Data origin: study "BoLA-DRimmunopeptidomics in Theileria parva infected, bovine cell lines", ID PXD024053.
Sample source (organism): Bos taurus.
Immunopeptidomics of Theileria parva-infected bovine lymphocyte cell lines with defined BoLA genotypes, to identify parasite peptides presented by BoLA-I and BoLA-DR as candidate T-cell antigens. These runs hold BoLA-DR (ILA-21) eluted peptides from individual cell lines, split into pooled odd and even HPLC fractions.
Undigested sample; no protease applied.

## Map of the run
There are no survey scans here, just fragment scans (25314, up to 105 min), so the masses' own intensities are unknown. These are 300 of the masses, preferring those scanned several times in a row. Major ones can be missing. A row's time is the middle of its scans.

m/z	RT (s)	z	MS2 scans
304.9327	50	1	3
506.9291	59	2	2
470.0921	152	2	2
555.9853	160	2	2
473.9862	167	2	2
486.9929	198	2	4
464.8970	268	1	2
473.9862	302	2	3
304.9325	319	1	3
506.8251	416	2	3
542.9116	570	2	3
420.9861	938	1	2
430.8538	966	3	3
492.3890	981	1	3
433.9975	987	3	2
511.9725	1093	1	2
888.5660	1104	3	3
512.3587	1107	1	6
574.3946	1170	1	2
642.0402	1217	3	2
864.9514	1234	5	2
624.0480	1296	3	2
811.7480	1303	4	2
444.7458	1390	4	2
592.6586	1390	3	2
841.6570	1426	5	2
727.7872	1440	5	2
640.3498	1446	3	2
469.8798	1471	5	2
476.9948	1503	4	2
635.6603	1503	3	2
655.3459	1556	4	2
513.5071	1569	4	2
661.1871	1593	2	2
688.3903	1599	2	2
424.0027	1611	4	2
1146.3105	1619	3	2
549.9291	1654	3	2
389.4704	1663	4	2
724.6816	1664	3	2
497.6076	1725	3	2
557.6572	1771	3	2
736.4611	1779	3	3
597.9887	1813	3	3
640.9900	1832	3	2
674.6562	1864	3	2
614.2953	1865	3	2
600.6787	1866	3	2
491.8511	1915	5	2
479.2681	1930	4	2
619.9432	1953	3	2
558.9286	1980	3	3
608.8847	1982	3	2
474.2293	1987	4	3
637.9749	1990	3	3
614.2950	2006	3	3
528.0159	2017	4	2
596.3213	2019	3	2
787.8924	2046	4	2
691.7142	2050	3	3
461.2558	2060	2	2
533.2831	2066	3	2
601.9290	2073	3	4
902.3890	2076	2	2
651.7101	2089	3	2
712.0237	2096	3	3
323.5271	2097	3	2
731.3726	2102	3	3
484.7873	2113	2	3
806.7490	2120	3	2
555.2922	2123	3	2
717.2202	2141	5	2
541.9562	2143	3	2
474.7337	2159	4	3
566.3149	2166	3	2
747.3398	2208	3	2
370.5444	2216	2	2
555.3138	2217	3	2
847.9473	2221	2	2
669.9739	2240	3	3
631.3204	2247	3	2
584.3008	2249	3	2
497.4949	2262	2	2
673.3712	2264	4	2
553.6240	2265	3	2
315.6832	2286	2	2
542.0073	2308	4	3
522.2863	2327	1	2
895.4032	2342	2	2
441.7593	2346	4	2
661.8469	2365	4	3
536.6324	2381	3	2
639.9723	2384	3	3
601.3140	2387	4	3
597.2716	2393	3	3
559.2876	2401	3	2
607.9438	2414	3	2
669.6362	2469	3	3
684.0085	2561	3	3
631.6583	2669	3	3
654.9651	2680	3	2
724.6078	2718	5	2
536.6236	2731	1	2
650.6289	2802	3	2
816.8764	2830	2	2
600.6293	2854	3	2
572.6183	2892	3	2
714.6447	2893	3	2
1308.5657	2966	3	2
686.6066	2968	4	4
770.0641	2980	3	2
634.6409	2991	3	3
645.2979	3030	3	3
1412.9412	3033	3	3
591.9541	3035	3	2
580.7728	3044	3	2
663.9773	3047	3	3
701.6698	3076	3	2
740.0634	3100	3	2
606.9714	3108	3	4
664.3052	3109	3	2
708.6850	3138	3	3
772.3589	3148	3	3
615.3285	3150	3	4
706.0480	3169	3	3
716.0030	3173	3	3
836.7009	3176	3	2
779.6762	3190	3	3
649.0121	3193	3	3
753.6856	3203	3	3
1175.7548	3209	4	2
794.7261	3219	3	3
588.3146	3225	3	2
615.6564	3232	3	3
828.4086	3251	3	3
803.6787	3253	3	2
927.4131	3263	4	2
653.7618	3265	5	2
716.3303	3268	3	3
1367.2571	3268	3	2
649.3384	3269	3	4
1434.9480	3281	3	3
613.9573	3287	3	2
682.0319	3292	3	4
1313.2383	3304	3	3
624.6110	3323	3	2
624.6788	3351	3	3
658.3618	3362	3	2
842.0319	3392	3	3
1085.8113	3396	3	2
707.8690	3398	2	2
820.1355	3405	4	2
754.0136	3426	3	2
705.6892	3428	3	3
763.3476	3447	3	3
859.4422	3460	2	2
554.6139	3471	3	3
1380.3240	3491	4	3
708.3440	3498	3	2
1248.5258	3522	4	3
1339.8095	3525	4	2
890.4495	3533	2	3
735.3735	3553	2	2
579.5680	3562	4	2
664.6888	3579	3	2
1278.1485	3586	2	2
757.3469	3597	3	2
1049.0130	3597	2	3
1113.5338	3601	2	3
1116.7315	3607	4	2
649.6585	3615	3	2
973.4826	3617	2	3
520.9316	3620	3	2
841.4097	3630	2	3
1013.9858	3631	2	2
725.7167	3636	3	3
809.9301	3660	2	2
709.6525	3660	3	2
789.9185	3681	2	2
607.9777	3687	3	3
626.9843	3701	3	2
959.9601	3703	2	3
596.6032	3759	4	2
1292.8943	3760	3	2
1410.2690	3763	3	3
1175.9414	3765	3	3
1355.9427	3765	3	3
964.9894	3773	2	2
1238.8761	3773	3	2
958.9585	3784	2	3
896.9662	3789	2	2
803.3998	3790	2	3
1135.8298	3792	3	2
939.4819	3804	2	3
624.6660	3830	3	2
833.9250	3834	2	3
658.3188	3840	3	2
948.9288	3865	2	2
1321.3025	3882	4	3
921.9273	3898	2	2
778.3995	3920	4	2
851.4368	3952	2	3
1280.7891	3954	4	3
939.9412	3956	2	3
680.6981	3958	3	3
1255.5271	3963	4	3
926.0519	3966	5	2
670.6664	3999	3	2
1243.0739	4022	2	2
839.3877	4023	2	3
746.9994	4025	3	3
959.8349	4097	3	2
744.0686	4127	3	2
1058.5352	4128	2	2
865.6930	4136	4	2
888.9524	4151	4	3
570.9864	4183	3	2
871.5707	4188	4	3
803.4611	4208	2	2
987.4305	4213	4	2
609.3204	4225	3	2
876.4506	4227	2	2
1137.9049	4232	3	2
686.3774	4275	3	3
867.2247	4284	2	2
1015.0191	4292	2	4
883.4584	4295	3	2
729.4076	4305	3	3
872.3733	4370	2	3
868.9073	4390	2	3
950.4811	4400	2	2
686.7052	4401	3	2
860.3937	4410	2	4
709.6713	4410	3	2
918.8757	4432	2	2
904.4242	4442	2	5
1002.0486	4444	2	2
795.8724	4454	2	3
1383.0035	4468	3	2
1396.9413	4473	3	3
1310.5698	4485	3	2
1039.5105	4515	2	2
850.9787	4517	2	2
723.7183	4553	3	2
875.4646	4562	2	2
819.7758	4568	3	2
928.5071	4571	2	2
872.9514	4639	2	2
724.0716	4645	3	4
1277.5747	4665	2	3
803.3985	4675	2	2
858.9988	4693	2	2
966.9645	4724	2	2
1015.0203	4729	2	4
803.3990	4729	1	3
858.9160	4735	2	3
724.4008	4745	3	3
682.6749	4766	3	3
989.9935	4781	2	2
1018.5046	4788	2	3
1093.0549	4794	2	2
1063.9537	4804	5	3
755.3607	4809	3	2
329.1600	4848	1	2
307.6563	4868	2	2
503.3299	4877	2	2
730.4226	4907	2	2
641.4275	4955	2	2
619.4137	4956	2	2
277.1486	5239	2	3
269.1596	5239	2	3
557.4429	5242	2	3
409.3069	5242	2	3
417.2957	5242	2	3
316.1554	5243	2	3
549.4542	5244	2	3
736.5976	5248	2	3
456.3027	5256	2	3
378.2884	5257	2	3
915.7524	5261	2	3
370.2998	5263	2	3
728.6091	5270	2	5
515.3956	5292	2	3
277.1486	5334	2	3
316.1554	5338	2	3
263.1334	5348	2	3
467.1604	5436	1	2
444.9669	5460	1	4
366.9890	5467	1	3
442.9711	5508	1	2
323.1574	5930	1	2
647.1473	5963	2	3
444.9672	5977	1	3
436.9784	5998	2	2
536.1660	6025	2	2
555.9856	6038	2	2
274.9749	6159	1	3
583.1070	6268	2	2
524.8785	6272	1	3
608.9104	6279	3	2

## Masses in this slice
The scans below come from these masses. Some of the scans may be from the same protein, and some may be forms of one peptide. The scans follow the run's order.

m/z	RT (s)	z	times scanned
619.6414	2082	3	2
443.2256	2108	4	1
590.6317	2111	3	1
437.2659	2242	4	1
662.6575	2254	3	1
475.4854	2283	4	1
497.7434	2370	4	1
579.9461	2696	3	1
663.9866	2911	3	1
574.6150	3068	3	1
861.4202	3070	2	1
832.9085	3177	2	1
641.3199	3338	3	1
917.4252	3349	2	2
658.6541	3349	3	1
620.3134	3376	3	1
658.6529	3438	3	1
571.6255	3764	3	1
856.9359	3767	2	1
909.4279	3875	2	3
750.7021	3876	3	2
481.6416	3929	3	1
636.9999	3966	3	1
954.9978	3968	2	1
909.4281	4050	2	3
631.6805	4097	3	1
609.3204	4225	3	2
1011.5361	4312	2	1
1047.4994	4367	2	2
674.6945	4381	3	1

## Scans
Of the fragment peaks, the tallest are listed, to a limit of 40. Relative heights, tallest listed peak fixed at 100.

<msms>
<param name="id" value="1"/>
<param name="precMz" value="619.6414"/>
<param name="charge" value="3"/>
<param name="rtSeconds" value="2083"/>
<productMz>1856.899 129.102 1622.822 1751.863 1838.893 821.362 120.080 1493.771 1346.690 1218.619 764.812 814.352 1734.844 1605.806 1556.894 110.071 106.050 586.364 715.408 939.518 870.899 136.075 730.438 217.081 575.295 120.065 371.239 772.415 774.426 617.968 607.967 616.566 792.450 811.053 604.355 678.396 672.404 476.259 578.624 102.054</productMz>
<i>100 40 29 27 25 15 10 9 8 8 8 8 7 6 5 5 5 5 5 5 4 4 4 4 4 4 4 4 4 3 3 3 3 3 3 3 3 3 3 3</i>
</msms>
Candidate peptides:
1. GRVYKCLFNHKFEES | 99%
From: Golgi apparatus protein 1 (GLG1, A0AAA9SE43)
Fragment ions: 106.050 = y1, 476.259 = b4, 604.355 = b5, 1218.619 = b10, 1493.771 = b12, 1622.822 = b13, 1751.863 = b14, 217.081 = y2-H2O, 1605.806 = b13-NH3, 1734.844 = b14-NH3, 1856.899 = prec, 102.054 = imm E, 110.071 = imm H, 120.080 = imm F, 136.075 = imm Y

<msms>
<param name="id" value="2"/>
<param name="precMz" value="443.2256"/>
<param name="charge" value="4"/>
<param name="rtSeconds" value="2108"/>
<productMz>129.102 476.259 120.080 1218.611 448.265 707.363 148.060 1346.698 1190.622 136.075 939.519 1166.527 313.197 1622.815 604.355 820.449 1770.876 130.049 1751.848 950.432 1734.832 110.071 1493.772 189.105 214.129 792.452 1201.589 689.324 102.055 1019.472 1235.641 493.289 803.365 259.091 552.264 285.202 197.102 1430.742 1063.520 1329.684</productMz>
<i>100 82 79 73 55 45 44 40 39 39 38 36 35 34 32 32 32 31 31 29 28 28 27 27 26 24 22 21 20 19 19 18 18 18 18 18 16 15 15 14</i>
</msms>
Compared with scan 1, this peptide measures about 87.03 Da lighter. The peaks in common include that scan's b4, b5, b10, b12 and b13.
Candidate peptides:
1. GRVYKCLFNHKFEE | 99%
From: Golgi apparatus protein 1 (GLG1, A0AAA9SE43)
Fragment ions: 148.060 = y1, 552.264 = y4, 689.324 = y5, 803.365 = y6, 950.432 = y7, 1063.520 = y8, 1166.527 = y9, 214.129 = b2, 313.197 = b3, 476.259 = b4, 604.355 = b5, 707.363 = b6, 820.449 = b7, 1218.611 = b10, 1346.698 = b11, 1493.772 = b12, 1622.815 = b13, 130.049 = y1-H2O, 259.091 = y2-H2O, 197.102 = b2-NH3, 1201.589 = b10-NH3, 1329.684 = b11-NH3, 285.202 = a3, 448.265 = a4, 792.452 = a7, 1190.622 = a10, 102.055 = imm E, 110.071 = imm H, 120.080 = imm F, 136.075 = imm Y

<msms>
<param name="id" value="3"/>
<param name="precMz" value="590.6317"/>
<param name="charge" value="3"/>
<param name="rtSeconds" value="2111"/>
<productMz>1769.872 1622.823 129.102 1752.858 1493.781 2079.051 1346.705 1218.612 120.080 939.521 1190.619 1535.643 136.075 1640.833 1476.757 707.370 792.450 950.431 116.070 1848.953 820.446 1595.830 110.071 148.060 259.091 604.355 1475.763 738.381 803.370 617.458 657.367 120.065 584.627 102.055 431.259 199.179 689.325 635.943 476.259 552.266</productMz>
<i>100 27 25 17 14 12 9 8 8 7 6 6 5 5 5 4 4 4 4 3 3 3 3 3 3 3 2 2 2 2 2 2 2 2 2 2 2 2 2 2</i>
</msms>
Same neutral mass as scan 2, at another charge and at about the same time. Recurring here: that scan's b11, b12, b13, y1, y4, y5, y6 and y7.
Candidate peptides:
1. GRVYKCLFNHKFEE | 99%
From: Golgi apparatus protein 1 (GLG1, A0AAA9SE43)
Fragment ions: 148.060 = y1, 552.266 = y4, 689.325 = y5, 803.370 = y6, 950.431 = y7, 476.259 = b4, 604.355 = b5, 707.370 = b6, 820.446 = b7, 1218.612 = b10, 1346.705 = b11, 1493.781 = b12, 1622.823 = b13, 259.091 = y2-H2O, 1475.763 = b12-H2O, 1476.757 = b12-NH3, 738.381 = b12-H2O 2+, 792.450 = a7, 1190.619 = a10, 584.627 = prec-H2O 3+, 1769.872 = prec, 102.055 = imm E, 110.071 = imm H, 120.080 = imm F, 136.075 = imm Y

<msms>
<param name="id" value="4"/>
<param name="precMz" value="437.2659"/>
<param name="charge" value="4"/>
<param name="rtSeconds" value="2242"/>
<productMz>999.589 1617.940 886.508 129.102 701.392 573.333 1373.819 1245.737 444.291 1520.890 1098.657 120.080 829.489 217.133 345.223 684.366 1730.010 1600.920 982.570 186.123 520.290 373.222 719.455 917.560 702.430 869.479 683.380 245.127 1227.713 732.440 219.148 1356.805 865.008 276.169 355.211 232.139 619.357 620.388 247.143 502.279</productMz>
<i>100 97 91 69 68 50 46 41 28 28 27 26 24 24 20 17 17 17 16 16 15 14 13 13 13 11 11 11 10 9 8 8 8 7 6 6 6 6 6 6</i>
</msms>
Candidate peptides:
1. KPFKFVLGKQEVIRG | 99%
From: Peptidyl-prolyl cis-trans isomerase FKBP1A (FKBP1A, P18203)
Fragment ions: 232.139 = y2, 345.223 = y3, 444.291 = y4, 573.333 = y5, 701.392 = y6, 829.489 = y7, 886.508 = y8, 999.589 = y9, 1098.657 = y10, 1245.737 = y11, 1373.819 = y12, 1520.890 = y13, 1617.940 = y14, 373.222 = b3, 917.560 = b8, 683.380 = y6-H2O, 684.366 = y6-NH3, 869.479 = y8-NH3, 982.570 = y9-NH3, 1227.713 = y11-H2O, 1356.805 = y12-NH3, 1600.920 = y14-NH3, 355.211 = b3-H2O, 186.123 = internal GK, 217.133 = internal PF-CO, 219.148 = internal FV-CO, 245.127 = internal PF, 247.143 = internal FV, 276.169 = internal FK, 520.290 = internal PFKF, 619.357 = internal PFKFV, 732.440 = internal PFKFVL, 120.080 = imm F

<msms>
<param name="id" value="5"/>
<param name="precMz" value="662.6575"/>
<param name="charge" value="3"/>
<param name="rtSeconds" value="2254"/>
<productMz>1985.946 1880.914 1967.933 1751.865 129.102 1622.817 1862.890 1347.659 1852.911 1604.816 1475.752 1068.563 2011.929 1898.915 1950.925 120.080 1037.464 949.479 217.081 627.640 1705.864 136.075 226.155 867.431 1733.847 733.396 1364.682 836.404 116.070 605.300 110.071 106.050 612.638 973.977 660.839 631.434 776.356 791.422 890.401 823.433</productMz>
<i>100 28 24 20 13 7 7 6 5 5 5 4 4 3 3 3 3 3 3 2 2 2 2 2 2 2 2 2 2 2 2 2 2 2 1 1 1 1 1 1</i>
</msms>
Compared with scan 1, the neutral mass is about 129.05 Da heavier. The peaks in common include that scan's y1. Moved by the same mass: scan 1's b4 to 605.300 (b5 here), b5 to 733.396 (b6 here), b10 to 1347.659 (b11 here), b12 to 1622.817 (b13 here), b13 to 1751.865 (b14 here).
Candidate peptides:
1. EGRVYKCLFNHKFEES | 99%
From: Golgi apparatus protein 1 (GLG1, A0AAA9SE43)
Fragment ions: 106.050 = y1, 776.356 = y6, 890.401 = y7, 1037.464 = y8, 605.300 = b5, 733.396 = b6, 836.404 = b7, 949.479 = b8, 1347.659 = b11, 1475.752 = b12, 1622.817 = b13, 1751.865 = b14, 1880.914 = b15, 217.081 = y2-H2O, 1604.816 = b13-H2O, 1733.847 = b14-H2O, 867.431 = b14-H2O 2+, 1862.890 = b15-H2O, 1852.911 = a15, 1985.946 = prec, 110.071 = imm H, 120.080 = imm F, 136.075 = imm Y

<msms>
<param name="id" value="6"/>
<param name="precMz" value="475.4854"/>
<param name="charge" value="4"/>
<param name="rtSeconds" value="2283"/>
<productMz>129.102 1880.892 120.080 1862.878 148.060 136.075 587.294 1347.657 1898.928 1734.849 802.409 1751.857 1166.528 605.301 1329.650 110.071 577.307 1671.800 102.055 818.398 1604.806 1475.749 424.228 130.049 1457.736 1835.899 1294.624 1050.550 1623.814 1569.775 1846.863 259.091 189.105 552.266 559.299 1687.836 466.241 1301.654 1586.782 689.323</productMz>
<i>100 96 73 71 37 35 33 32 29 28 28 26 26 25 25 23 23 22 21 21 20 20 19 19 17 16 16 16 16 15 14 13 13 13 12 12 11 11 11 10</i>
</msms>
Against scan 5, this peptide measures about 87.04 Da lighter. Shared peaks include that scan's b5, b11, b12 and b14. Shifted by that mass: scan 5's y6 to 689.323 (y5 here).
Candidate peptides:
1. EGRVYKCLFNHKFEE | 90%
From: Golgi apparatus protein 1 (GLG1, A0AAA9SE43)
Fragment ions: 148.060 = y1, 552.266 = y4, 689.323 = y5, 1166.528 = y9, 1294.624 = y10, 605.301 = b5, 1347.657 = b11, 1475.749 = b12, 1751.857 = b14, 130.049 = y1-H2O, 259.091 = y2-H2O, 424.228 = b4-H2O, 587.294 = b5-H2O, 818.398 = b7-H2O, 466.241 = b8-H2O 2+, 1329.650 = b11-H2O, 1457.736 = b12-H2O, 1604.806 = b13-H2O, 1734.849 = b14-NH3, 102.055 = a1, 577.307 = a5, 110.071 = imm H, 120.080 = imm F, 136.075 = imm Y

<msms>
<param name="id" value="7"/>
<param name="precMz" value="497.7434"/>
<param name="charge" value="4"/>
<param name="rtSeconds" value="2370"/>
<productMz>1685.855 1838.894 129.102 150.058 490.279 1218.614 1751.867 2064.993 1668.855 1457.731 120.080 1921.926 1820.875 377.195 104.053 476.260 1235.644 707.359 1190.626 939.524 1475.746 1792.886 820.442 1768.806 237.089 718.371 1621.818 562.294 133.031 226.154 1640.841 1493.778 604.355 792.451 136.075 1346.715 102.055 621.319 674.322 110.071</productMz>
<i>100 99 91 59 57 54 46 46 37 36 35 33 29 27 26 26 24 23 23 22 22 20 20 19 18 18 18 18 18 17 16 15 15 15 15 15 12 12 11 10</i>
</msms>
Against scan 1, this peptide measures about 131.04 Da heavier. Recurring here: that scan's b4, b5, b10, b12 and b14. Shifted by that mass: that scan's y1 to 237.089 (y2 here).
Candidate peptides:
1. GRVYKCLFNHKFEESM | 99%
From: Golgi apparatus protein 1 (GLG1, A0AAA9SE43)
Fragment ions: 150.058 = y1, 237.089 = y2, 476.260 = b4, 604.355 = b5, 707.359 = b6, 820.442 = b7, 1218.614 = b10, 1346.715 = b11, 1493.778 = b12, 1751.867 = b14, 1838.894 = b15, 1820.875 = b15-H2O, 792.451 = a7, 1190.626 = a10, 102.055 = imm E, 104.053 = imm M, 110.071 = imm H, 120.080 = imm F, 136.075 = imm Y

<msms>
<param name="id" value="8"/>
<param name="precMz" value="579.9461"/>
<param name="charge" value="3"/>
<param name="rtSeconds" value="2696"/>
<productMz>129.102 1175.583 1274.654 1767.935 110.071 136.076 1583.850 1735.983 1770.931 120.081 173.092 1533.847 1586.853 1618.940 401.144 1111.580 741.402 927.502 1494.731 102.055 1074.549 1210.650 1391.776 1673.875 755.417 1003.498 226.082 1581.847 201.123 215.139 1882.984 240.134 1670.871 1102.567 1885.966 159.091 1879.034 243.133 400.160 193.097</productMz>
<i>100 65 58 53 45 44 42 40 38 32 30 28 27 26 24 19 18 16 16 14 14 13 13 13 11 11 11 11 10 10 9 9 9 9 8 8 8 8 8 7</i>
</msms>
Candidate peptides:
1. ENGYVTM(ox)SVGKVFHPG | 90%
From: Iduronate 2-sulfatase (IDS, A0AAA9SE69)
Fragment ions: 173.092 = y2, 741.402 = y7, 927.502 = y9, 1175.583 = y11, 1274.654 = y12, 1494.731 = y14, 1111.580 = y11-CH4SO, 1210.650 = y12-CH4SO, 226.082 = b2-H2O, 102.055 = a1, 110.071 = imm H, 120.081 = imm F, 136.076 = imm Y

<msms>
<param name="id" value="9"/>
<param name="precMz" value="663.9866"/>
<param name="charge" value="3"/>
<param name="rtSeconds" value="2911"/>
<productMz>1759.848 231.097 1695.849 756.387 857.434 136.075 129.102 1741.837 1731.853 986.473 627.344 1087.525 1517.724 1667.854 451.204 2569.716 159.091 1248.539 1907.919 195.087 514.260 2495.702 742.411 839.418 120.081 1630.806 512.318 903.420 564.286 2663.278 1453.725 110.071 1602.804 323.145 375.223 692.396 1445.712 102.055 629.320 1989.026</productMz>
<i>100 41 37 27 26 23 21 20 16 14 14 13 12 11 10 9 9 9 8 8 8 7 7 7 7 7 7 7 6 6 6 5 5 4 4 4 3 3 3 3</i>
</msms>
Candidate peptides:
1. RVEELEM(ox)TEDIRLEPD | 99%
From: Golgi apparatus protein 1 (GLG1, A0AAA9SE43)
Fragment ions: 231.097 = y2, 629.320 = y5, 742.411 = y6, 857.434 = y7, 986.473 = y8, 1087.525 = y9, 514.260 = b4, 627.344 = b5, 756.387 = b6, 903.420 = b7, 1248.539 = b10, 1517.724 = b12, 1630.806 = b13, 1759.848 = b14, 839.418 = y7-H2O, 120.081 = b2-NH3 2+, 1453.725 = b12-CH4SO, 1695.849 = b14-CH4SO, 1741.837 = b14-H2O, 1602.804 = a13, 1731.853 = a14, 512.318 = internal IRLE, 102.055 = imm E

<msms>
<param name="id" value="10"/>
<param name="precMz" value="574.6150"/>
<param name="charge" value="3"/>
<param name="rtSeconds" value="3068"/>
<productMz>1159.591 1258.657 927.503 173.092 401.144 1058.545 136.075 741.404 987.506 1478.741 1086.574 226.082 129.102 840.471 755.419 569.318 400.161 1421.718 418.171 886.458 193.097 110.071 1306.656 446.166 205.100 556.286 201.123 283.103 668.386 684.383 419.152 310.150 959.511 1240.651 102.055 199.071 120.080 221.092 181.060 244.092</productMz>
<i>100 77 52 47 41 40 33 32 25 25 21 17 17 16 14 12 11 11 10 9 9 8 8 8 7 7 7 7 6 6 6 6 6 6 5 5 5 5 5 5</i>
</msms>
Compared with scan 8, this peptide measures about 15.99 Da lighter. Recurring here: scan 8's y2, y7 and y9. Shifted by that mass: scan 8's y11 to 1159.591, y12 to 1258.657, y14 to 1478.741.
Candidate peptides:
1. ENGYVTMSVGKVFHPG | 99%
From: Iduronate 2-sulfatase (IDS, A0AAA9SE69)
Fragment ions: 173.092 = y2, 310.150 = y3, 556.286 = y5, 684.383 = y6, 741.404 = y7, 840.471 = y8, 927.503 = y9, 1058.545 = y10, 1159.591 = y11, 1258.657 = y12, 1421.718 = y13, 1478.741 = y14, 244.092 = b2, 1240.651 = y12-H2O, 226.082 = b2-H2O, 283.103 = b3-H2O, 446.166 = b4-H2O, 102.055 = a1, 193.097 = internal GY-CO, 201.123 = internal VT, 221.092 = internal GY, 110.071 = imm H, 120.080 = imm F, 136.075 = imm Y

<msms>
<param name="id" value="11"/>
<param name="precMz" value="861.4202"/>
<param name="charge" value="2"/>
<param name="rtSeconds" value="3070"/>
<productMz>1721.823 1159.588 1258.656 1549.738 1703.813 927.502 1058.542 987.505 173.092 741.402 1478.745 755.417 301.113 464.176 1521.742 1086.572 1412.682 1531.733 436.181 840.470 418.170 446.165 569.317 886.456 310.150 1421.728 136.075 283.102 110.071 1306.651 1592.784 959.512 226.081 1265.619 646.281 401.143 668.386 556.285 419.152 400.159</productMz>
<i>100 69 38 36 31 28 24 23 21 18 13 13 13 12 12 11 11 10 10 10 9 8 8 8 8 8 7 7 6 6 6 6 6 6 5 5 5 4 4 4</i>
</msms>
The same neutral mass as scan 10, at another charge and at about the same time. Recurring here: that scan's y7, y8, y9, y10, y11, y12, y13 and y14.
Candidate peptides:
1. ENGYVTMSVGKVFHPG | 99%
From: Iduronate 2-sulfatase (IDS, A0AAA9SE69)
Fragment ions: 173.092 = y2, 310.150 = y3, 556.285 = y5, 741.402 = y7, 840.470 = y8, 927.502 = y9, 1058.542 = y10, 1159.588 = y11, 1258.656 = y12, 1421.728 = y13, 1478.745 = y14, 1592.784 = y15, 301.113 = b3, 464.176 = b4, 1265.619 = b12, 1412.682 = b13, 1549.738 = b14, 226.081 = b2-H2O, 283.102 = b3-H2O, 446.165 = b4-H2O, 646.281 = b6-H2O, 1531.733 = b14-H2O, 436.181 = a4, 1521.742 = a14, 1721.823 = prec, 110.071 = imm H, 136.075 = imm Y

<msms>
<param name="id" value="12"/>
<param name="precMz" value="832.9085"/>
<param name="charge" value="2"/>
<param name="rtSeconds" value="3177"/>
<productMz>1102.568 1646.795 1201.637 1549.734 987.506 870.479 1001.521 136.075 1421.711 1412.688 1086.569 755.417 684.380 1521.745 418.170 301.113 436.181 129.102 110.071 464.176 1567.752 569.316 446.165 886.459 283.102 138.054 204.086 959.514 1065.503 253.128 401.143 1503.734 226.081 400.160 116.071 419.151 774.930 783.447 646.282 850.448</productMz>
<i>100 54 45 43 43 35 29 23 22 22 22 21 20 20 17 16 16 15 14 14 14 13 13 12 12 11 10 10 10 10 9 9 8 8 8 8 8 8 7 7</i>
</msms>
Compared with scan 10, this peptide measures about 57.02 Da lighter. Shifted by that mass: scan 10's y2 to 116.071 (y1 here), y3 to 253.128 (y2 here), y7 to 684.380 (y6 here), y8 to 783.447 (y7 here), y9 to 870.479 (y8 here).
Candidate peptides:
1. ENGYVTMSVGKVFHP | 99%
From: Iduronate 2-sulfatase (IDS, A0AAA9SE69)
Fragment ions: 116.071 = y1, 253.128 = y2, 684.380 = y6, 783.447 = y7, 870.479 = y8, 1001.521 = y9, 1102.568 = y10, 1201.637 = y11, 1421.711 = y13, 301.113 = b3, 464.176 = b4, 1412.688 = b13, 1549.734 = b14, 226.081 = b2-H2O, 283.102 = b3-H2O, 446.165 = b4-H2O, 646.282 = b6-H2O, 436.181 = a4, 1521.745 = a14, 110.071 = imm H, 136.075 = imm Y

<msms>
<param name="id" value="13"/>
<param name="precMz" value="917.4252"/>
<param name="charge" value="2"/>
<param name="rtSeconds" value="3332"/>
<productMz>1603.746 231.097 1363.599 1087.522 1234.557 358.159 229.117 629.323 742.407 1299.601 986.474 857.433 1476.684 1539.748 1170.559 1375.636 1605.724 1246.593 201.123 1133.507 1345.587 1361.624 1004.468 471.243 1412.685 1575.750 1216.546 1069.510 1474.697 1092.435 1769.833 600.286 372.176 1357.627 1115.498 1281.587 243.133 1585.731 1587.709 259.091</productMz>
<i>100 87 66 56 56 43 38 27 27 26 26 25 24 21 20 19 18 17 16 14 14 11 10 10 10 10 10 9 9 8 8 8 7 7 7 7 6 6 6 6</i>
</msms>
Against scan 9, this peptide measures about 156.10 Da lighter. Recurring here: scan 9's y2, y5, y6, y7, y8 and y9. Moved by the same mass: that scan's b4 to 358.159 (b3 here), b5 to 471.243 (b4 here), b6 to 600.286 (b5 here), b10 to 1092.435 (b9 here), b12 to 1361.624 (b11 here).
Candidate peptides:
1. VEELEM(ox)TEDIRLEPD | 99%
From: Golgi apparatus protein 1 (GLG1, A0AAA9SE43)
Fragment ions: 231.097 = y2, 629.323 = y5, 742.407 = y6, 857.433 = y7, 986.474 = y8, 1087.522 = y9, 1234.557 = y10, 1363.599 = y11, 1476.684 = y12, 1605.724 = y13, 229.117 = b2, 358.159 = b3, 471.243 = b4, 600.286 = b5, 1092.435 = b9, 1361.624 = b11, 1474.697 = b12, 1603.746 = b13, 1069.510 = y9-H2O, 1170.559 = y10-CH4SO, 1216.546 = y10-H2O, 1299.601 = y11-CH4SO, 1345.587 = y11-H2O, 1412.685 = y12-CH4SO, 1587.709 = y13-H2O, 1539.748 = b13-CH4SO, 1585.731 = b13-H2O, 201.123 = a2, 1575.750 = a13, 243.133 = internal EL, 259.091 = internal EE, 372.176 = internal EEL

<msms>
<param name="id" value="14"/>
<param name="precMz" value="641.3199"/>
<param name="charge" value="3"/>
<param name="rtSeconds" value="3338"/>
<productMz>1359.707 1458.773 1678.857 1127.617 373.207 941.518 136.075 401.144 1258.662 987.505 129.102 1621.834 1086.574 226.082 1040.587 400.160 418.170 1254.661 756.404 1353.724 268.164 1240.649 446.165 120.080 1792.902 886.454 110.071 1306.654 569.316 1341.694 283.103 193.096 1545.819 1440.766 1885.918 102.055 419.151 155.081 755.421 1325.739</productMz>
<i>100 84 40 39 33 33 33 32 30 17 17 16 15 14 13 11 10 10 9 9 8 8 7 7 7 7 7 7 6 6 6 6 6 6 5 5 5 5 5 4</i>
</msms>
Compared with scan 11, the neutral mass is about 200.11 Da heavier. Shifted by that mass: that scan's y2 to 373.207 (y4 here), y5 to 756.404 (y7 here), y7 to 941.518 (y9 here), y8 to 1040.587 (y10 here), y9 to 1127.617 (y11 here).
Candidate peptides:
1. ENGYVTMSVGKVFHPGIS | 99%
From: Iduronate 2-sulfatase (IDS, A0AAA9SE69)
Fragment ions: 373.207 = y4, 756.404 = y7, 941.518 = y9, 1040.587 = y10, 1127.617 = y11, 1258.662 = y12, 1359.707 = y13, 1458.773 = y14, 1621.834 = y15, 1678.857 = y16, 1792.902 = y17, 1240.649 = y12-H2O, 1341.694 = y13-H2O, 1440.766 = y14-H2O, 226.082 = b2-H2O, 283.103 = b3-H2O, 446.165 = b4-H2O, 102.055 = a1, 155.081 = internal PG, 268.164 = internal PGI, 110.071 = imm H, 120.080 = imm F, 136.075 = imm Y

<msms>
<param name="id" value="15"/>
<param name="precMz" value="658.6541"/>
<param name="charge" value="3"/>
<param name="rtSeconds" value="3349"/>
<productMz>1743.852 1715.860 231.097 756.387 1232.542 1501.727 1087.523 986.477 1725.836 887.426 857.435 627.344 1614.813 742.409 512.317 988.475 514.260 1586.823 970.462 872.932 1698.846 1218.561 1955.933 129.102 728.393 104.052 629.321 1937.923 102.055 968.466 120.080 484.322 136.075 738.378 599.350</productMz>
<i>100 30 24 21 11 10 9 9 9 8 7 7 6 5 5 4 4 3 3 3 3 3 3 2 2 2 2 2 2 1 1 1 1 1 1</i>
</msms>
Relative to scan 9, this peptide measures about 16.00 Da lighter. The peaks in common include that scan's b5, b6, y2, y5, y6, y7, y8 and y9. Moved by the same mass: scan 9's b7 to 887.426, b10 to 1232.542, b12 to 1501.727, b13 to 1614.813, b14 to 1743.852.
Candidate peptides:
1. RVEELEMTEDIRLEPD | 99%
From: Golgi apparatus protein 1 (GLG1, A0AAA9SE43)
Fragment ions: 231.097 = y2, 629.321 = y5, 742.409 = y6, 857.435 = y7, 986.477 = y8, 1087.523 = y9, 1218.561 = y10, 514.260 = b4, 627.344 = b5, 756.387 = b6, 887.426 = b7, 988.475 = b8, 1232.542 = b10, 1501.727 = b12, 1614.813 = b13, 1743.852 = b14, 968.466 = y8-H2O, 120.080 = b2-NH3 2+, 738.378 = b6-H2O, 970.462 = b8-H2O, 1725.836 = b14-H2O, 599.350 = a5, 728.393 = a6, 1586.823 = a13, 1715.860 = a14, 512.317 = internal IRLE, 102.055 = imm E, 104.052 = imm M

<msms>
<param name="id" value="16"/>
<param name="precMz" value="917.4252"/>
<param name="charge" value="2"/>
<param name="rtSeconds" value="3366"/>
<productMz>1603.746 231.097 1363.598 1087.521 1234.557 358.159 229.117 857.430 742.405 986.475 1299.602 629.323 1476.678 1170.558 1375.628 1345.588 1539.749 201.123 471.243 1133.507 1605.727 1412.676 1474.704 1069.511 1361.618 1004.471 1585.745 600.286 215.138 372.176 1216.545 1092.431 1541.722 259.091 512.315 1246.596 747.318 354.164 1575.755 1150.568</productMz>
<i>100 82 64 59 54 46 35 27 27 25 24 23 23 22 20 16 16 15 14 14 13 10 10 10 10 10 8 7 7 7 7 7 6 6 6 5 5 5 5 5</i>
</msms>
The same precursor as scan 13. Recurring here: that scan's y6, y7, y8, y9, y10, y11, y12 and y13.
Candidate peptides:
1. VEELEM(ox)TEDIRLEPD | 99%
From: Golgi apparatus protein 1 (GLG1, A0AAA9SE43)
Fragment ions: 231.097 = y2, 629.323 = y5, 742.405 = y6, 857.430 = y7, 986.475 = y8, 1087.521 = y9, 1234.557 = y10, 1363.598 = y11, 1476.678 = y12, 1605.727 = y13, 229.117 = b2, 358.159 = b3, 471.243 = b4, 600.286 = b5, 747.318 = b6, 1092.431 = b9, 1361.618 = b11, 1474.704 = b12, 1603.746 = b13, 1069.511 = y9-H2O, 1170.558 = y10-CH4SO, 1216.545 = y10-H2O, 1299.602 = y11-CH4SO, 1345.588 = y11-H2O, 1412.676 = y12-CH4SO, 1541.722 = y13-CH4SO, 1539.749 = b13-CH4SO, 1585.745 = b13-H2O, 201.123 = a2, 1575.755 = a13, 259.091 = internal EE, 354.164 = internal EEL-H2O, 372.176 = internal EEL, 512.315 = internal IRLE

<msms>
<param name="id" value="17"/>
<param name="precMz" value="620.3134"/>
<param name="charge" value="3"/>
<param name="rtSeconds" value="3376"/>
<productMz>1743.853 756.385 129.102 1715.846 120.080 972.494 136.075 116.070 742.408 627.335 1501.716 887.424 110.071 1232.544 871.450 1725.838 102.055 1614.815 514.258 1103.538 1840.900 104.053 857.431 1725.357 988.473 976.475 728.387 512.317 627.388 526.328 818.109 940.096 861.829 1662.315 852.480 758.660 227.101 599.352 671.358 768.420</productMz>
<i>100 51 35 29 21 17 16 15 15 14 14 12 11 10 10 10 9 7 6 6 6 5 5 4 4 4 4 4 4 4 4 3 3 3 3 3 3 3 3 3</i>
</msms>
Against scan 15, this peptide measures about 115.02 Da lighter. The peaks in common include that scan's b4, b6, b7, b8, b10, b12, b13 and b14. Moved by the same mass: that scan's y2 to 116.070 (y1 here), y7 to 742.408 (y6 here), y8 to 871.450 (y7 here), y9 to 972.494 (y8 here), y10 to 1103.538 (y9 here).
Candidate peptides:
1. RVEELEMTEDIRLEP | 99%
From: Golgi apparatus protein 1 (GLG1, A0AAA9SE43)
Fragment ions: 116.070 = y1, 742.408 = y6, 871.450 = y7, 972.494 = y8, 1103.538 = y9, 514.258 = b4, 756.385 = b6, 887.424 = b7, 988.473 = b8, 1232.544 = b10, 1501.716 = b12, 1614.815 = b13, 1743.853 = b14, 227.101 = y2-H2O, 120.080 = b2-NH3 2+, 1725.838 = b14-H2O, 728.387 = a6, 512.317 = internal IRLE, 102.055 = imm E, 104.053 = imm M

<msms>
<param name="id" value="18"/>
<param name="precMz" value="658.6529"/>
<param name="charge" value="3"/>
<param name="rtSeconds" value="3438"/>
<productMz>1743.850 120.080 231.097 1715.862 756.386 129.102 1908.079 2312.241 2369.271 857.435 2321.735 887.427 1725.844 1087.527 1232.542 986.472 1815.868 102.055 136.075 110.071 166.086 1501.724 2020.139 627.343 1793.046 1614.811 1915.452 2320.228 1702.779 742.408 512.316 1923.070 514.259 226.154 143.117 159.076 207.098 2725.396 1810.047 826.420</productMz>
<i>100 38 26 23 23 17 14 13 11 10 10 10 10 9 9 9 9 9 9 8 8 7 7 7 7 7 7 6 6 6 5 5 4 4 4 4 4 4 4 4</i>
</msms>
Same precursor as scan 15. The peaks in common include that scan's b12, b13, b14, y2, y6, y7, y8 and y9.
Candidate peptides:
1. RVEELEMTEDIRLEPD | 99%
From: Golgi apparatus protein 1 (GLG1, A0AAA9SE43)
Fragment ions: 231.097 = y2, 742.408 = y6, 857.435 = y7, 986.472 = y8, 1087.527 = y9, 514.259 = b4, 627.343 = b5, 756.386 = b6, 887.427 = b7, 1232.542 = b10, 1501.724 = b12, 1614.811 = b13, 1743.850 = b14, 120.080 = b2-NH3 2+, 1725.844 = b14-H2O, 1715.862 = a14, 512.316 = internal IRLE, 102.055 = imm E

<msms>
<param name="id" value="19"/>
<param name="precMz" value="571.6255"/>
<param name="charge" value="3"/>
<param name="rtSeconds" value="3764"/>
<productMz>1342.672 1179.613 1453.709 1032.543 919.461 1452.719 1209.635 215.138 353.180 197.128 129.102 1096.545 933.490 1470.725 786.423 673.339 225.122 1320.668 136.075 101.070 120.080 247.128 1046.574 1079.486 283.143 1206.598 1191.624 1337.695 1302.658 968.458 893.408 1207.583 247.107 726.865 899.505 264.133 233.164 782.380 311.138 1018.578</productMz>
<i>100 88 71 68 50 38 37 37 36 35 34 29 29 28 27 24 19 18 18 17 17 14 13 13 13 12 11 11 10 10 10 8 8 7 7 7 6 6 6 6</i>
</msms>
Candidate peptides:
1. ELQYFISRDWKLD | 99%
From: Golgi apparatus protein 1 (GLG1, A0AAA9SE43)
Fragment ions: 247.128 = y2, 919.461 = y7, 1032.543 = y8, 1179.613 = y9, 1342.672 = y10, 1470.725 = y11, 1452.719 = y11-H2O, 1453.709 = y11-NH3, 726.865 = y11-H2O 2+, 225.122 = b2-H2O, 353.180 = b3-H2O, 215.138 = a2, 283.143 = internal YF-CO, 311.138 = internal YF, 101.070 = imm Q, 120.080 = imm F, 136.075 = imm Y

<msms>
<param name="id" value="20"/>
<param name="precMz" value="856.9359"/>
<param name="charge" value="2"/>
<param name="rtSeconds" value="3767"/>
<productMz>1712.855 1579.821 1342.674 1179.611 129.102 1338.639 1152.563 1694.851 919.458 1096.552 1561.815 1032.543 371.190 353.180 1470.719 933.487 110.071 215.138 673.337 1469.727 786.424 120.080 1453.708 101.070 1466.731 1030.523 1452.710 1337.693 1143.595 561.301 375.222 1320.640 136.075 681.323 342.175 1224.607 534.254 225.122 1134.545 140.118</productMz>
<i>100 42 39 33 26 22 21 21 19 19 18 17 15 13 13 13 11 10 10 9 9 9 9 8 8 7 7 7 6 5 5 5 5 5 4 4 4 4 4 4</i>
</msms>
Same neutral mass as scan 19, at another charge and at about the same time. Recurring here: that scan's y7, y8, y9, y10 and y11.
Candidate peptides:
1. ELQYFISRDWKLD | 99%
From: Golgi apparatus protein 1 (GLG1, A0AAA9SE43)
Fragment ions: 375.222 = y3, 561.301 = y4, 919.458 = y7, 1032.543 = y8, 1179.611 = y9, 1342.674 = y10, 1470.719 = y11, 371.190 = b3, 534.254 = b4, 681.323 = b5, 1152.563 = b9, 1338.639 = b10, 1466.731 = b11, 1579.821 = b12, 1452.710 = y11-H2O, 1453.708 = y11-NH3, 225.122 = b2-H2O, 353.180 = b3-H2O, 1134.545 = b9-H2O, 1320.640 = b10-H2O, 1561.815 = b12-H2O, 215.138 = a2, 1712.855 = prec, 101.070 = imm Q, 120.080 = imm F, 136.075 = imm Y

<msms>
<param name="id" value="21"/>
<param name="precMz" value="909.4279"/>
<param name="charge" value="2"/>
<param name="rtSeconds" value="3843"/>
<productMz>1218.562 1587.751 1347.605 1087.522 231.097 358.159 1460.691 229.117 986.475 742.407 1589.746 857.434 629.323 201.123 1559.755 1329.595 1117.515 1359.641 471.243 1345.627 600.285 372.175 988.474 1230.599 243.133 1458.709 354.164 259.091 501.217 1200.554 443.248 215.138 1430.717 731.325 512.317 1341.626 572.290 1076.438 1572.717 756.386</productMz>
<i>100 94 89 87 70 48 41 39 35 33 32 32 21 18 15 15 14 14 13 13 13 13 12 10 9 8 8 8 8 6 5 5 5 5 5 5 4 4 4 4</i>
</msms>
Compared with scan 13, the neutral mass is about 15.99 Da lighter. Shared peaks include that scan's b4, b5, y2, y5, y6, y7, y8 and y9. Shifted by that mass: scan 13's b9 to 1076.438, b11 to 1345.627, b12 to 1458.709, b13 to 1587.751, y10 to 1218.562.
Candidate peptides:
1. VEELEMTEDIRLEPD | 99%
From: Golgi apparatus protein 1 (GLG1, A0AAA9SE43)
Fragment ions: 231.097 = y2, 629.323 = y5, 742.407 = y6, 857.434 = y7, 986.475 = y8, 1087.522 = y9, 1218.562 = y10, 1347.605 = y11, 1460.691 = y12, 229.117 = b2, 358.159 = b3, 471.243 = b4, 600.285 = b5, 731.325 = b6, 1076.438 = b9, 1345.627 = b11, 1458.709 = b12, 1587.751 = b13, 1200.554 = y10-H2O, 1329.595 = y11-H2O, 1572.717 = y13-NH3, 201.123 = a2, 443.248 = a4, 572.290 = a5, 1430.717 = a12, 1559.755 = a13, 215.138 = internal EL-CO, 243.133 = internal EL, 259.091 = internal EE, 354.164 = internal EEL-H2O, 372.175 = internal EEL, 501.217 = internal EELE, 512.317 = internal IRLE

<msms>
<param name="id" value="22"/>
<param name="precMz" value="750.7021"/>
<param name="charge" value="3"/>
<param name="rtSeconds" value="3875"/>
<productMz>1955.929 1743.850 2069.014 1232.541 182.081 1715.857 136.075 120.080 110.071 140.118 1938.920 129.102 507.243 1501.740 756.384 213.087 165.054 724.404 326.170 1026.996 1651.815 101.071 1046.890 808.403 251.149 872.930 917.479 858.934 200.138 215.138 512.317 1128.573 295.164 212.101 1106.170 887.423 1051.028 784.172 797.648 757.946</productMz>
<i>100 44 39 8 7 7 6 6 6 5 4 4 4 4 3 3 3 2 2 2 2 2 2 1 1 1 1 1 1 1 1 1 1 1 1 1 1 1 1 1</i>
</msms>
Compared with scan 15, the neutral mass is about 276.14 Da heavier. Shared peaks include scan 15's b6, b7, b10 and b14. Moved by the same mass: scan 15's y2 to 507.243 (y4 here).
Candidate peptides:
1. RVEELEMTEDIRLEPDLY | 90%
From: Golgi apparatus protein 1 (GLG1, A0AAA9SE43)
Fragment ions: 182.081 = y1, 295.164 = y2, 507.243 = y4, 756.384 = b6, 887.423 = b7, 1232.541 = b10, 1743.850 = b14, 1955.929 = b16, 2069.014 = b17, 120.080 = b2-NH3 2+, 1715.857 = a14, 213.087 = internal PD, 326.170 = internal PDL, 512.317 = internal IRLE, 136.075 = imm Y

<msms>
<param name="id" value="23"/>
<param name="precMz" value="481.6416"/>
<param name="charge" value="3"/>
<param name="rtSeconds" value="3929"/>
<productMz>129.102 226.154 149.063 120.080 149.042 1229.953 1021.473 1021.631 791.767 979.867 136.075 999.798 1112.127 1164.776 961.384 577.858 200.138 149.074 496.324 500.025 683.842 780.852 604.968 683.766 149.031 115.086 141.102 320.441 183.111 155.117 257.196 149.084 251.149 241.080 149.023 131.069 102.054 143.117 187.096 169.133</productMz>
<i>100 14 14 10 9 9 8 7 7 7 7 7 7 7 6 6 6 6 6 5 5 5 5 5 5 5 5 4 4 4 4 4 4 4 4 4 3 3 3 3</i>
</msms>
Candidate peptides: no peptide assigned

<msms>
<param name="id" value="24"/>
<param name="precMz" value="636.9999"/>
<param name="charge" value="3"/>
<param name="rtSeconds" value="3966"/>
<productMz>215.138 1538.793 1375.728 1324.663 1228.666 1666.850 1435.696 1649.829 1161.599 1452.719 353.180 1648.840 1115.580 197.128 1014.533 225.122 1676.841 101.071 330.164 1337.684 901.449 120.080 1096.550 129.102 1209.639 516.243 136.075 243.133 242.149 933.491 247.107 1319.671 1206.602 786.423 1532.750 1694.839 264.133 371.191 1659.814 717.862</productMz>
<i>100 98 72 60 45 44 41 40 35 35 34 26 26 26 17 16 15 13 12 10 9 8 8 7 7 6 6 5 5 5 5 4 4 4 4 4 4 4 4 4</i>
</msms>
Compared with scan 20, this peptide measures about 196.12 Da heavier. Recurring here: scan 20's b3. Shifted by that mass: that scan's y7 to 1115.580 (y9 here), y8 to 1228.666 (y10 here), y9 to 1375.728 (y11 here), y10 to 1538.793 (y12 here), y11 to 1666.850 (y13 here).
Candidate peptides:
1. ELQYFISRDWKLDPV | 99%
From: Golgi apparatus protein 1 (GLG1, A0AAA9SE43)
Fragment ions: 215.138 = y2, 330.164 = y3, 1115.580 = y9, 1228.666 = y10, 1375.728 = y11, 1538.793 = y12, 1666.850 = y13, 243.133 = b2, 371.191 = b3, 1694.839 = b13, 197.128 = y2-H2O, 1648.840 = y13-H2O, 1649.829 = y13-NH3, 225.122 = b2-H2O, 353.180 = b3-H2O, 516.243 = b4-H2O, 1676.841 = b13-H2O, 242.149 = internal LQ, 101.071 = imm Q, 120.080 = imm F, 136.075 = imm Y

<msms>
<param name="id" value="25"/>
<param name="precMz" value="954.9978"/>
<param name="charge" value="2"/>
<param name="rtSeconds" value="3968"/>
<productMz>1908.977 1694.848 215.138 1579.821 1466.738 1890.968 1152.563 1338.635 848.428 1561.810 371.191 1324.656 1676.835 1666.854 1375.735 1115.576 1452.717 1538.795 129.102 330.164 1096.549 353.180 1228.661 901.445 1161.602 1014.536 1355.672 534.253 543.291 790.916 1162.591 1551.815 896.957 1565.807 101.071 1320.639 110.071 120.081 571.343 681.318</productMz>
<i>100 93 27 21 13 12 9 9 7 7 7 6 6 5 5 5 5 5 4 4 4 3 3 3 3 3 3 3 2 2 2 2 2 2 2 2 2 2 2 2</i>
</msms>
Same neutral mass as scan 24, in a different charge state and at about the same time. Recurring here: that scan's b13, y2, y3, y9, y10, y11, y12 and y13.
Candidate peptides:
1. ELQYFISRDWKLDPV | 99%
From: Golgi apparatus protein 1 (GLG1, A0AAA9SE43)
Fragment ions: 215.138 = y2, 330.164 = y3, 571.343 = y5, 1115.576 = y9, 1228.661 = y10, 1375.735 = y11, 1538.795 = y12, 1666.854 = y13, 371.191 = b3, 534.253 = b4, 681.318 = b5, 1152.563 = b9, 1338.635 = b10, 1466.738 = b11, 1579.821 = b12, 1694.848 = b13, 353.180 = b3-H2O, 1320.639 = b10-H2O, 1561.810 = b12-H2O, 1676.835 = b13-H2O, 1551.815 = a12, 1908.977 = prec, 543.291 = internal DWKL, 101.071 = imm Q, 120.081 = imm F

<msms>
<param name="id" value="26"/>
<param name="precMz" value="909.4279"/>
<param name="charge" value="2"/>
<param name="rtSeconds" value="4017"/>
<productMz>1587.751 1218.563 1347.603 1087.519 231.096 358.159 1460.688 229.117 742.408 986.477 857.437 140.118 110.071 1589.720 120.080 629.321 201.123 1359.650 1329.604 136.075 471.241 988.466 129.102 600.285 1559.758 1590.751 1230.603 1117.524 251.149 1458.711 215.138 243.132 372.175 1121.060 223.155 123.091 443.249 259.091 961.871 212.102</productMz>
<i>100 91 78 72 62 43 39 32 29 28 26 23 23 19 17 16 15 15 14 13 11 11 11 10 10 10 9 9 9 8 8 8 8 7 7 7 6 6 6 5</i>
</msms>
The same precursor as scan 21, but 3 min later. Shared peaks include scan 21's y5, y6, y7, y8, y9, y10, y11 and y12.
Candidate peptides:
1. VEELEMTEDIRLEPD | 99%
From: Golgi apparatus protein 1 (GLG1, A0AAA9SE43)
Fragment ions: 231.096 = y2, 629.321 = y5, 742.408 = y6, 857.437 = y7, 986.477 = y8, 1087.519 = y9, 1218.563 = y10, 1347.603 = y11, 1460.688 = y12, 1589.720 = y13, 229.117 = b2, 358.159 = b3, 471.241 = b4, 600.285 = b5, 1458.711 = b12, 1587.751 = b13, 1329.604 = y11-H2O, 201.123 = a2, 443.249 = a4, 1559.758 = a13, 215.138 = internal EL-CO, 243.132 = internal EL, 259.091 = internal EE, 372.175 = internal EEL

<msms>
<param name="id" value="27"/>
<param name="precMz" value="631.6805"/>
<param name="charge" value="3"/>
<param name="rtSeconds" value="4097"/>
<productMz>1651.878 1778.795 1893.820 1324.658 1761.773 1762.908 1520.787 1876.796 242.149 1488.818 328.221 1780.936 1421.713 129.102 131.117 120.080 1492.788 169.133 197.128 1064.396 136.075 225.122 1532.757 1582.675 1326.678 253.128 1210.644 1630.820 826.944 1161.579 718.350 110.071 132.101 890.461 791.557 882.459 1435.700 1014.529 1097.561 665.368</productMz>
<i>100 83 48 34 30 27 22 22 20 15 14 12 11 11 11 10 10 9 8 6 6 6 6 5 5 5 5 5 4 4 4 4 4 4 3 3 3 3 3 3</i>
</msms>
Candidate peptides:
1. LQYFISRDWKLDPVL | 90%
From: Golgi apparatus protein 1 (GLG1, A0AAA9SE43)
Fragment ions: 132.101 = y1, 328.221 = y3, 1488.818 = y12, 1651.878 = y13, 890.461 = y14 2+, 242.149 = b2, 665.368 = b5, 1210.644 = y10-H2O, 1762.908 = y14-NH3, 225.122 = b2-NH3, 120.080 = imm F, 136.075 = imm Y

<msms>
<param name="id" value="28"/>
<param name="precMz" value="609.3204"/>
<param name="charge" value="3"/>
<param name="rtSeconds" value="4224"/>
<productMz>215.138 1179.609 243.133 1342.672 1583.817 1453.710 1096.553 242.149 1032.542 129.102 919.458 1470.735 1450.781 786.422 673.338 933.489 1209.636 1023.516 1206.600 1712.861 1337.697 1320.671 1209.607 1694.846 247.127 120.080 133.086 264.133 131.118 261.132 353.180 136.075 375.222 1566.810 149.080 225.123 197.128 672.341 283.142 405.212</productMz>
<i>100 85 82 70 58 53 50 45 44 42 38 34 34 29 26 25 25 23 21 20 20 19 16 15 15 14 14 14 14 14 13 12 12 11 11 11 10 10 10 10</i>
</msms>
Compared with scan 20, the neutral mass is about 113.08 Da heavier. Shared peaks include scan 20's y3, y7, y8, y9, y10 and y11.
Candidate peptides:
1. LELQYFISRDWKLD | 99%
From: Golgi apparatus protein 1 (GLG1, A0AAA9SE43)
Fragment ions: 247.127 = y2, 375.222 = y3, 919.458 = y7, 1032.542 = y8, 1179.609 = y9, 1342.672 = y10, 1470.735 = y11, 1583.817 = y12, 1712.861 = y13, 243.133 = b2, 1453.710 = y11-NH3, 1694.846 = y13-H2O, 225.123 = b2-H2O, 215.138 = a2, 242.149 = internal LQ, 405.212 = internal LQY, 120.080 = imm F, 136.075 = imm Y

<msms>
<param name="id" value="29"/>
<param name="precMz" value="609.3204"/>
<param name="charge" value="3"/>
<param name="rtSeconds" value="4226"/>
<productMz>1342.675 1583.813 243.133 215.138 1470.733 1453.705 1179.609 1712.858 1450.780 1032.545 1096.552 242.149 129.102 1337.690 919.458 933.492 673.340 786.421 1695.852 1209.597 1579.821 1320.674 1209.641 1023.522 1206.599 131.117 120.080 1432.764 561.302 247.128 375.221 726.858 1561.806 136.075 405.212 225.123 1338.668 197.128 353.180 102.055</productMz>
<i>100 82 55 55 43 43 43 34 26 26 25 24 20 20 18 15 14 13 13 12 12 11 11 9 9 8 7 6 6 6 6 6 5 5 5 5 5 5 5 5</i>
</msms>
Same precursor as scan 28 and at about the same time. The peaks in common include that scan's y3, y7, y8, y9, y10, y11, y12 and y13.
Candidate peptides:
1. LELQYFISRDWKLD | 99%
From: Golgi apparatus protein 1 (GLG1, A0AAA9SE43)
Fragment ions: 247.128 = y2, 375.221 = y3, 561.302 = y4, 919.458 = y7, 1032.545 = y8, 1179.609 = y9, 1342.675 = y10, 1470.733 = y11, 1583.813 = y12, 1712.858 = y13, 243.133 = b2, 1579.821 = b12, 1453.705 = y11-NH3, 726.858 = y11-H2O 2+, 225.123 = b2-H2O, 1561.806 = b12-H2O, 215.138 = a2, 242.149 = internal LQ, 405.212 = internal LQY, 102.055 = imm E, 120.080 = imm F, 136.075 = imm Y

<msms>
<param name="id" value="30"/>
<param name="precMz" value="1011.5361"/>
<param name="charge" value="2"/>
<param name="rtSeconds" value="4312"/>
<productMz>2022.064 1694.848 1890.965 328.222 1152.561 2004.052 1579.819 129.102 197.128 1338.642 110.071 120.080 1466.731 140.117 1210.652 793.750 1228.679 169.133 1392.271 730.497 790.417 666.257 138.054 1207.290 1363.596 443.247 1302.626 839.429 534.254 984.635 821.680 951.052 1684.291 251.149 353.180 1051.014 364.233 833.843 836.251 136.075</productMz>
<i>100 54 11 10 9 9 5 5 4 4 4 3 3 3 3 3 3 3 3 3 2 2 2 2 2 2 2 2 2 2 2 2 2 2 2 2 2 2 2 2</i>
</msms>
Against scan 25, the neutral mass is about 113.08 Da heavier. Recurring here: that scan's b4, b9, b10, b11, b12 and b13. Shifted by that mass: scan 25's y2 to 328.222 (y3 here), y3 to 443.247 (y4 here).
Candidate peptides:
1. ELQYFISRDWKLDPVL | 99%
From: Golgi apparatus protein 1 (GLG1, A0AAA9SE43)
Fragment ions: 328.222 = y3, 443.247 = y4, 534.254 = b4, 1152.561 = b9, 1338.642 = b10, 1466.731 = b11, 1579.819 = b12, 790.417 = b12 2+, 1694.848 = b13, 1890.965 = b15, 1210.652 = y10-H2O, 353.180 = b3-H2O, 2022.064 = prec, 169.133 = internal PV-CO, 197.128 = internal PV, 120.080 = imm F, 136.075 = imm Y

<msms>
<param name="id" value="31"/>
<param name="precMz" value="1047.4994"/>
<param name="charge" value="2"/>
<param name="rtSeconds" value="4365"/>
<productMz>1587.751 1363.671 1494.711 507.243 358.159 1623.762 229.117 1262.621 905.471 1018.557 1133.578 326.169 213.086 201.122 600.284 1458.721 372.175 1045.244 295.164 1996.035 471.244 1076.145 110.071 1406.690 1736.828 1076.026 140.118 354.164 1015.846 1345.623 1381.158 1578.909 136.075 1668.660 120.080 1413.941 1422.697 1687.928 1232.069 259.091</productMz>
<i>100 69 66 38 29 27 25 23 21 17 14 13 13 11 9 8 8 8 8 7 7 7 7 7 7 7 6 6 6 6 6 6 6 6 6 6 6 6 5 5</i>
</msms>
Against scan 22, the neutral mass is about 156.10 Da lighter. Shared peaks include that scan's y2 and y4. Shifted by that mass: scan 22's b6 to 600.284 (b5 here), b14 to 1587.751 (b13 here).
Candidate peptides:
1. VEELEMTEDIRLEPDLY | 99%
From: Golgi apparatus protein 1 (GLG1, A0AAA9SE43)
Fragment ions: 295.164 = y2, 507.243 = y4, 905.471 = y7, 1018.557 = y8, 1133.578 = y9, 1262.621 = y10, 1363.671 = y11, 1494.711 = y12, 1623.762 = y13, 1736.828 = y14, 229.117 = b2, 358.159 = b3, 471.244 = b4, 600.284 = b5, 1345.623 = b11, 1458.721 = b12, 1587.751 = b13, 201.122 = a2, 213.086 = internal PD, 259.091 = internal EE, 326.169 = internal PDL, 354.164 = internal EEL-H2O, 372.175 = internal EEL, 136.075 = imm Y

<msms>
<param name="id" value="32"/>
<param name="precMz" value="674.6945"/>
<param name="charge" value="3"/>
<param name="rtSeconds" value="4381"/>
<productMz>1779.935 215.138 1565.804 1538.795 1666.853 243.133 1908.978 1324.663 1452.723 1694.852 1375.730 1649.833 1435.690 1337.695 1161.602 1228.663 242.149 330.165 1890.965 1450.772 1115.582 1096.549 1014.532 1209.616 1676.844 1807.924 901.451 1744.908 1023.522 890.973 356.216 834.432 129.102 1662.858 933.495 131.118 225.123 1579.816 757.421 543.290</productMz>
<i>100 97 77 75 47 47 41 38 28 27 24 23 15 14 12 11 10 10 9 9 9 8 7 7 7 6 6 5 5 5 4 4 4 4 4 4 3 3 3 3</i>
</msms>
Relative to scan 25, this peptide measures about 113.08 Da heavier. The peaks in common include scan 25's y2, y3, y9, y10, y11, y12 and y13. Moved by the same mass: scan 25's b11 to 1579.816 (b12 here), b13 to 1807.924 (b14 here).
Candidate peptides:
1. LELQYFISRDWKLDPV | 99%
From: Golgi apparatus protein 1 (GLG1, A0AAA9SE43)
Fragment ions: 215.138 = y2, 330.165 = y3, 757.421 = y6, 1115.582 = y9, 1228.663 = y10, 1375.730 = y11, 1538.795 = y12, 1666.853 = y13, 1779.935 = y14, 1908.978 = y15, 243.133 = b2, 356.216 = b3, 1579.816 = b12, 1807.924 = b14, 1649.833 = y13-NH3, 1890.965 = y15-H2O, 225.123 = b2-H2O, 242.149 = internal LQ, 543.290 = internal DWKL

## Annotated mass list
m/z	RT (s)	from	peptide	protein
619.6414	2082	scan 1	GRVYKCLFNHKFEES	GLG1
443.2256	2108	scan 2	GRVYKCLFNHKFEE	GLG1
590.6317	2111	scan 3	GRVYKCLFNHKFEE	GLG1
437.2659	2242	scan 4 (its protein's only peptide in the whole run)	KPFKFVLGKQEVIRG	FKBP1A (rests on one peptide)
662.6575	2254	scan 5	EGRVYKCLFNHKFEES	GLG1
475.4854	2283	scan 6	EGRVYKCLFNHKFEE	GLG1
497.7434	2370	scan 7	GRVYKCLFNHKFEESM	GLG1
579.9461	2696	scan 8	ENGYVTM(ox)SVGKVFHPG	IDS
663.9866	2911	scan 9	RVEELEM(ox)TEDIRLEPD	GLG1
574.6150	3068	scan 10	ENGYVTMSVGKVFHPG	IDS
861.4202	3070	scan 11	ENGYVTMSVGKVFHPG	IDS
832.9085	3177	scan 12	ENGYVTMSVGKVFHP	IDS
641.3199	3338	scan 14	ENGYVTMSVGKVFHPGIS	IDS
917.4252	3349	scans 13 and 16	VEELEM(ox)TEDIRLEPD	GLG1
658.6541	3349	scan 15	RVEELEMTEDIRLEPD	GLG1
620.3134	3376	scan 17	RVEELEMTEDIRLEP	GLG1
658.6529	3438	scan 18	RVEELEMTEDIRLEPD	GLG1
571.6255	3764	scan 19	ELQYFISRDWKLD	GLG1
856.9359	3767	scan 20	ELQYFISRDWKLD	GLG1
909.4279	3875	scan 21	VEELEMTEDIRLEPD	GLG1
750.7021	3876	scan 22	RVEELEMTEDIRLEPDLY	GLG1
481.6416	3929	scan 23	not assigned	-
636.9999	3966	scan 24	ELQYFISRDWKLDPV	GLG1
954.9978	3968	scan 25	ELQYFISRDWKLDPV	GLG1
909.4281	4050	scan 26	VEELEMTEDIRLEPD	GLG1
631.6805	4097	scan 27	LQYFISRDWKLDPVL	GLG1
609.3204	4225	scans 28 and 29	LELQYFISRDWKLD	GLG1
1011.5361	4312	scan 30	ELQYFISRDWKLDPVL	GLG1
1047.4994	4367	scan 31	VEELEMTEDIRLEPDLY	GLG1
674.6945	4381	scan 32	LELQYFISRDWKLDPV	GLG1

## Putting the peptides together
- Scans 1, 2, 3, 5, 6, 7, 9, 13, 15, 16, 17, 18, 19, 20, 21, 22, 24, 25, 26, 27, 28, 29, 30, 31 and 32: 16 peptides of Golgi apparatus protein 1 (GLG1, A0AAA9SE43). These scans cover residues 365-381, 581-597 and 840-857 of its 1213 residues.
- Scans 8, 10, 11, 12 and 14: 3 peptides of Iduronate 2-sulfatase (IDS, A0AAA9SE69). These scans cover residues 122-139 of its 547 residues.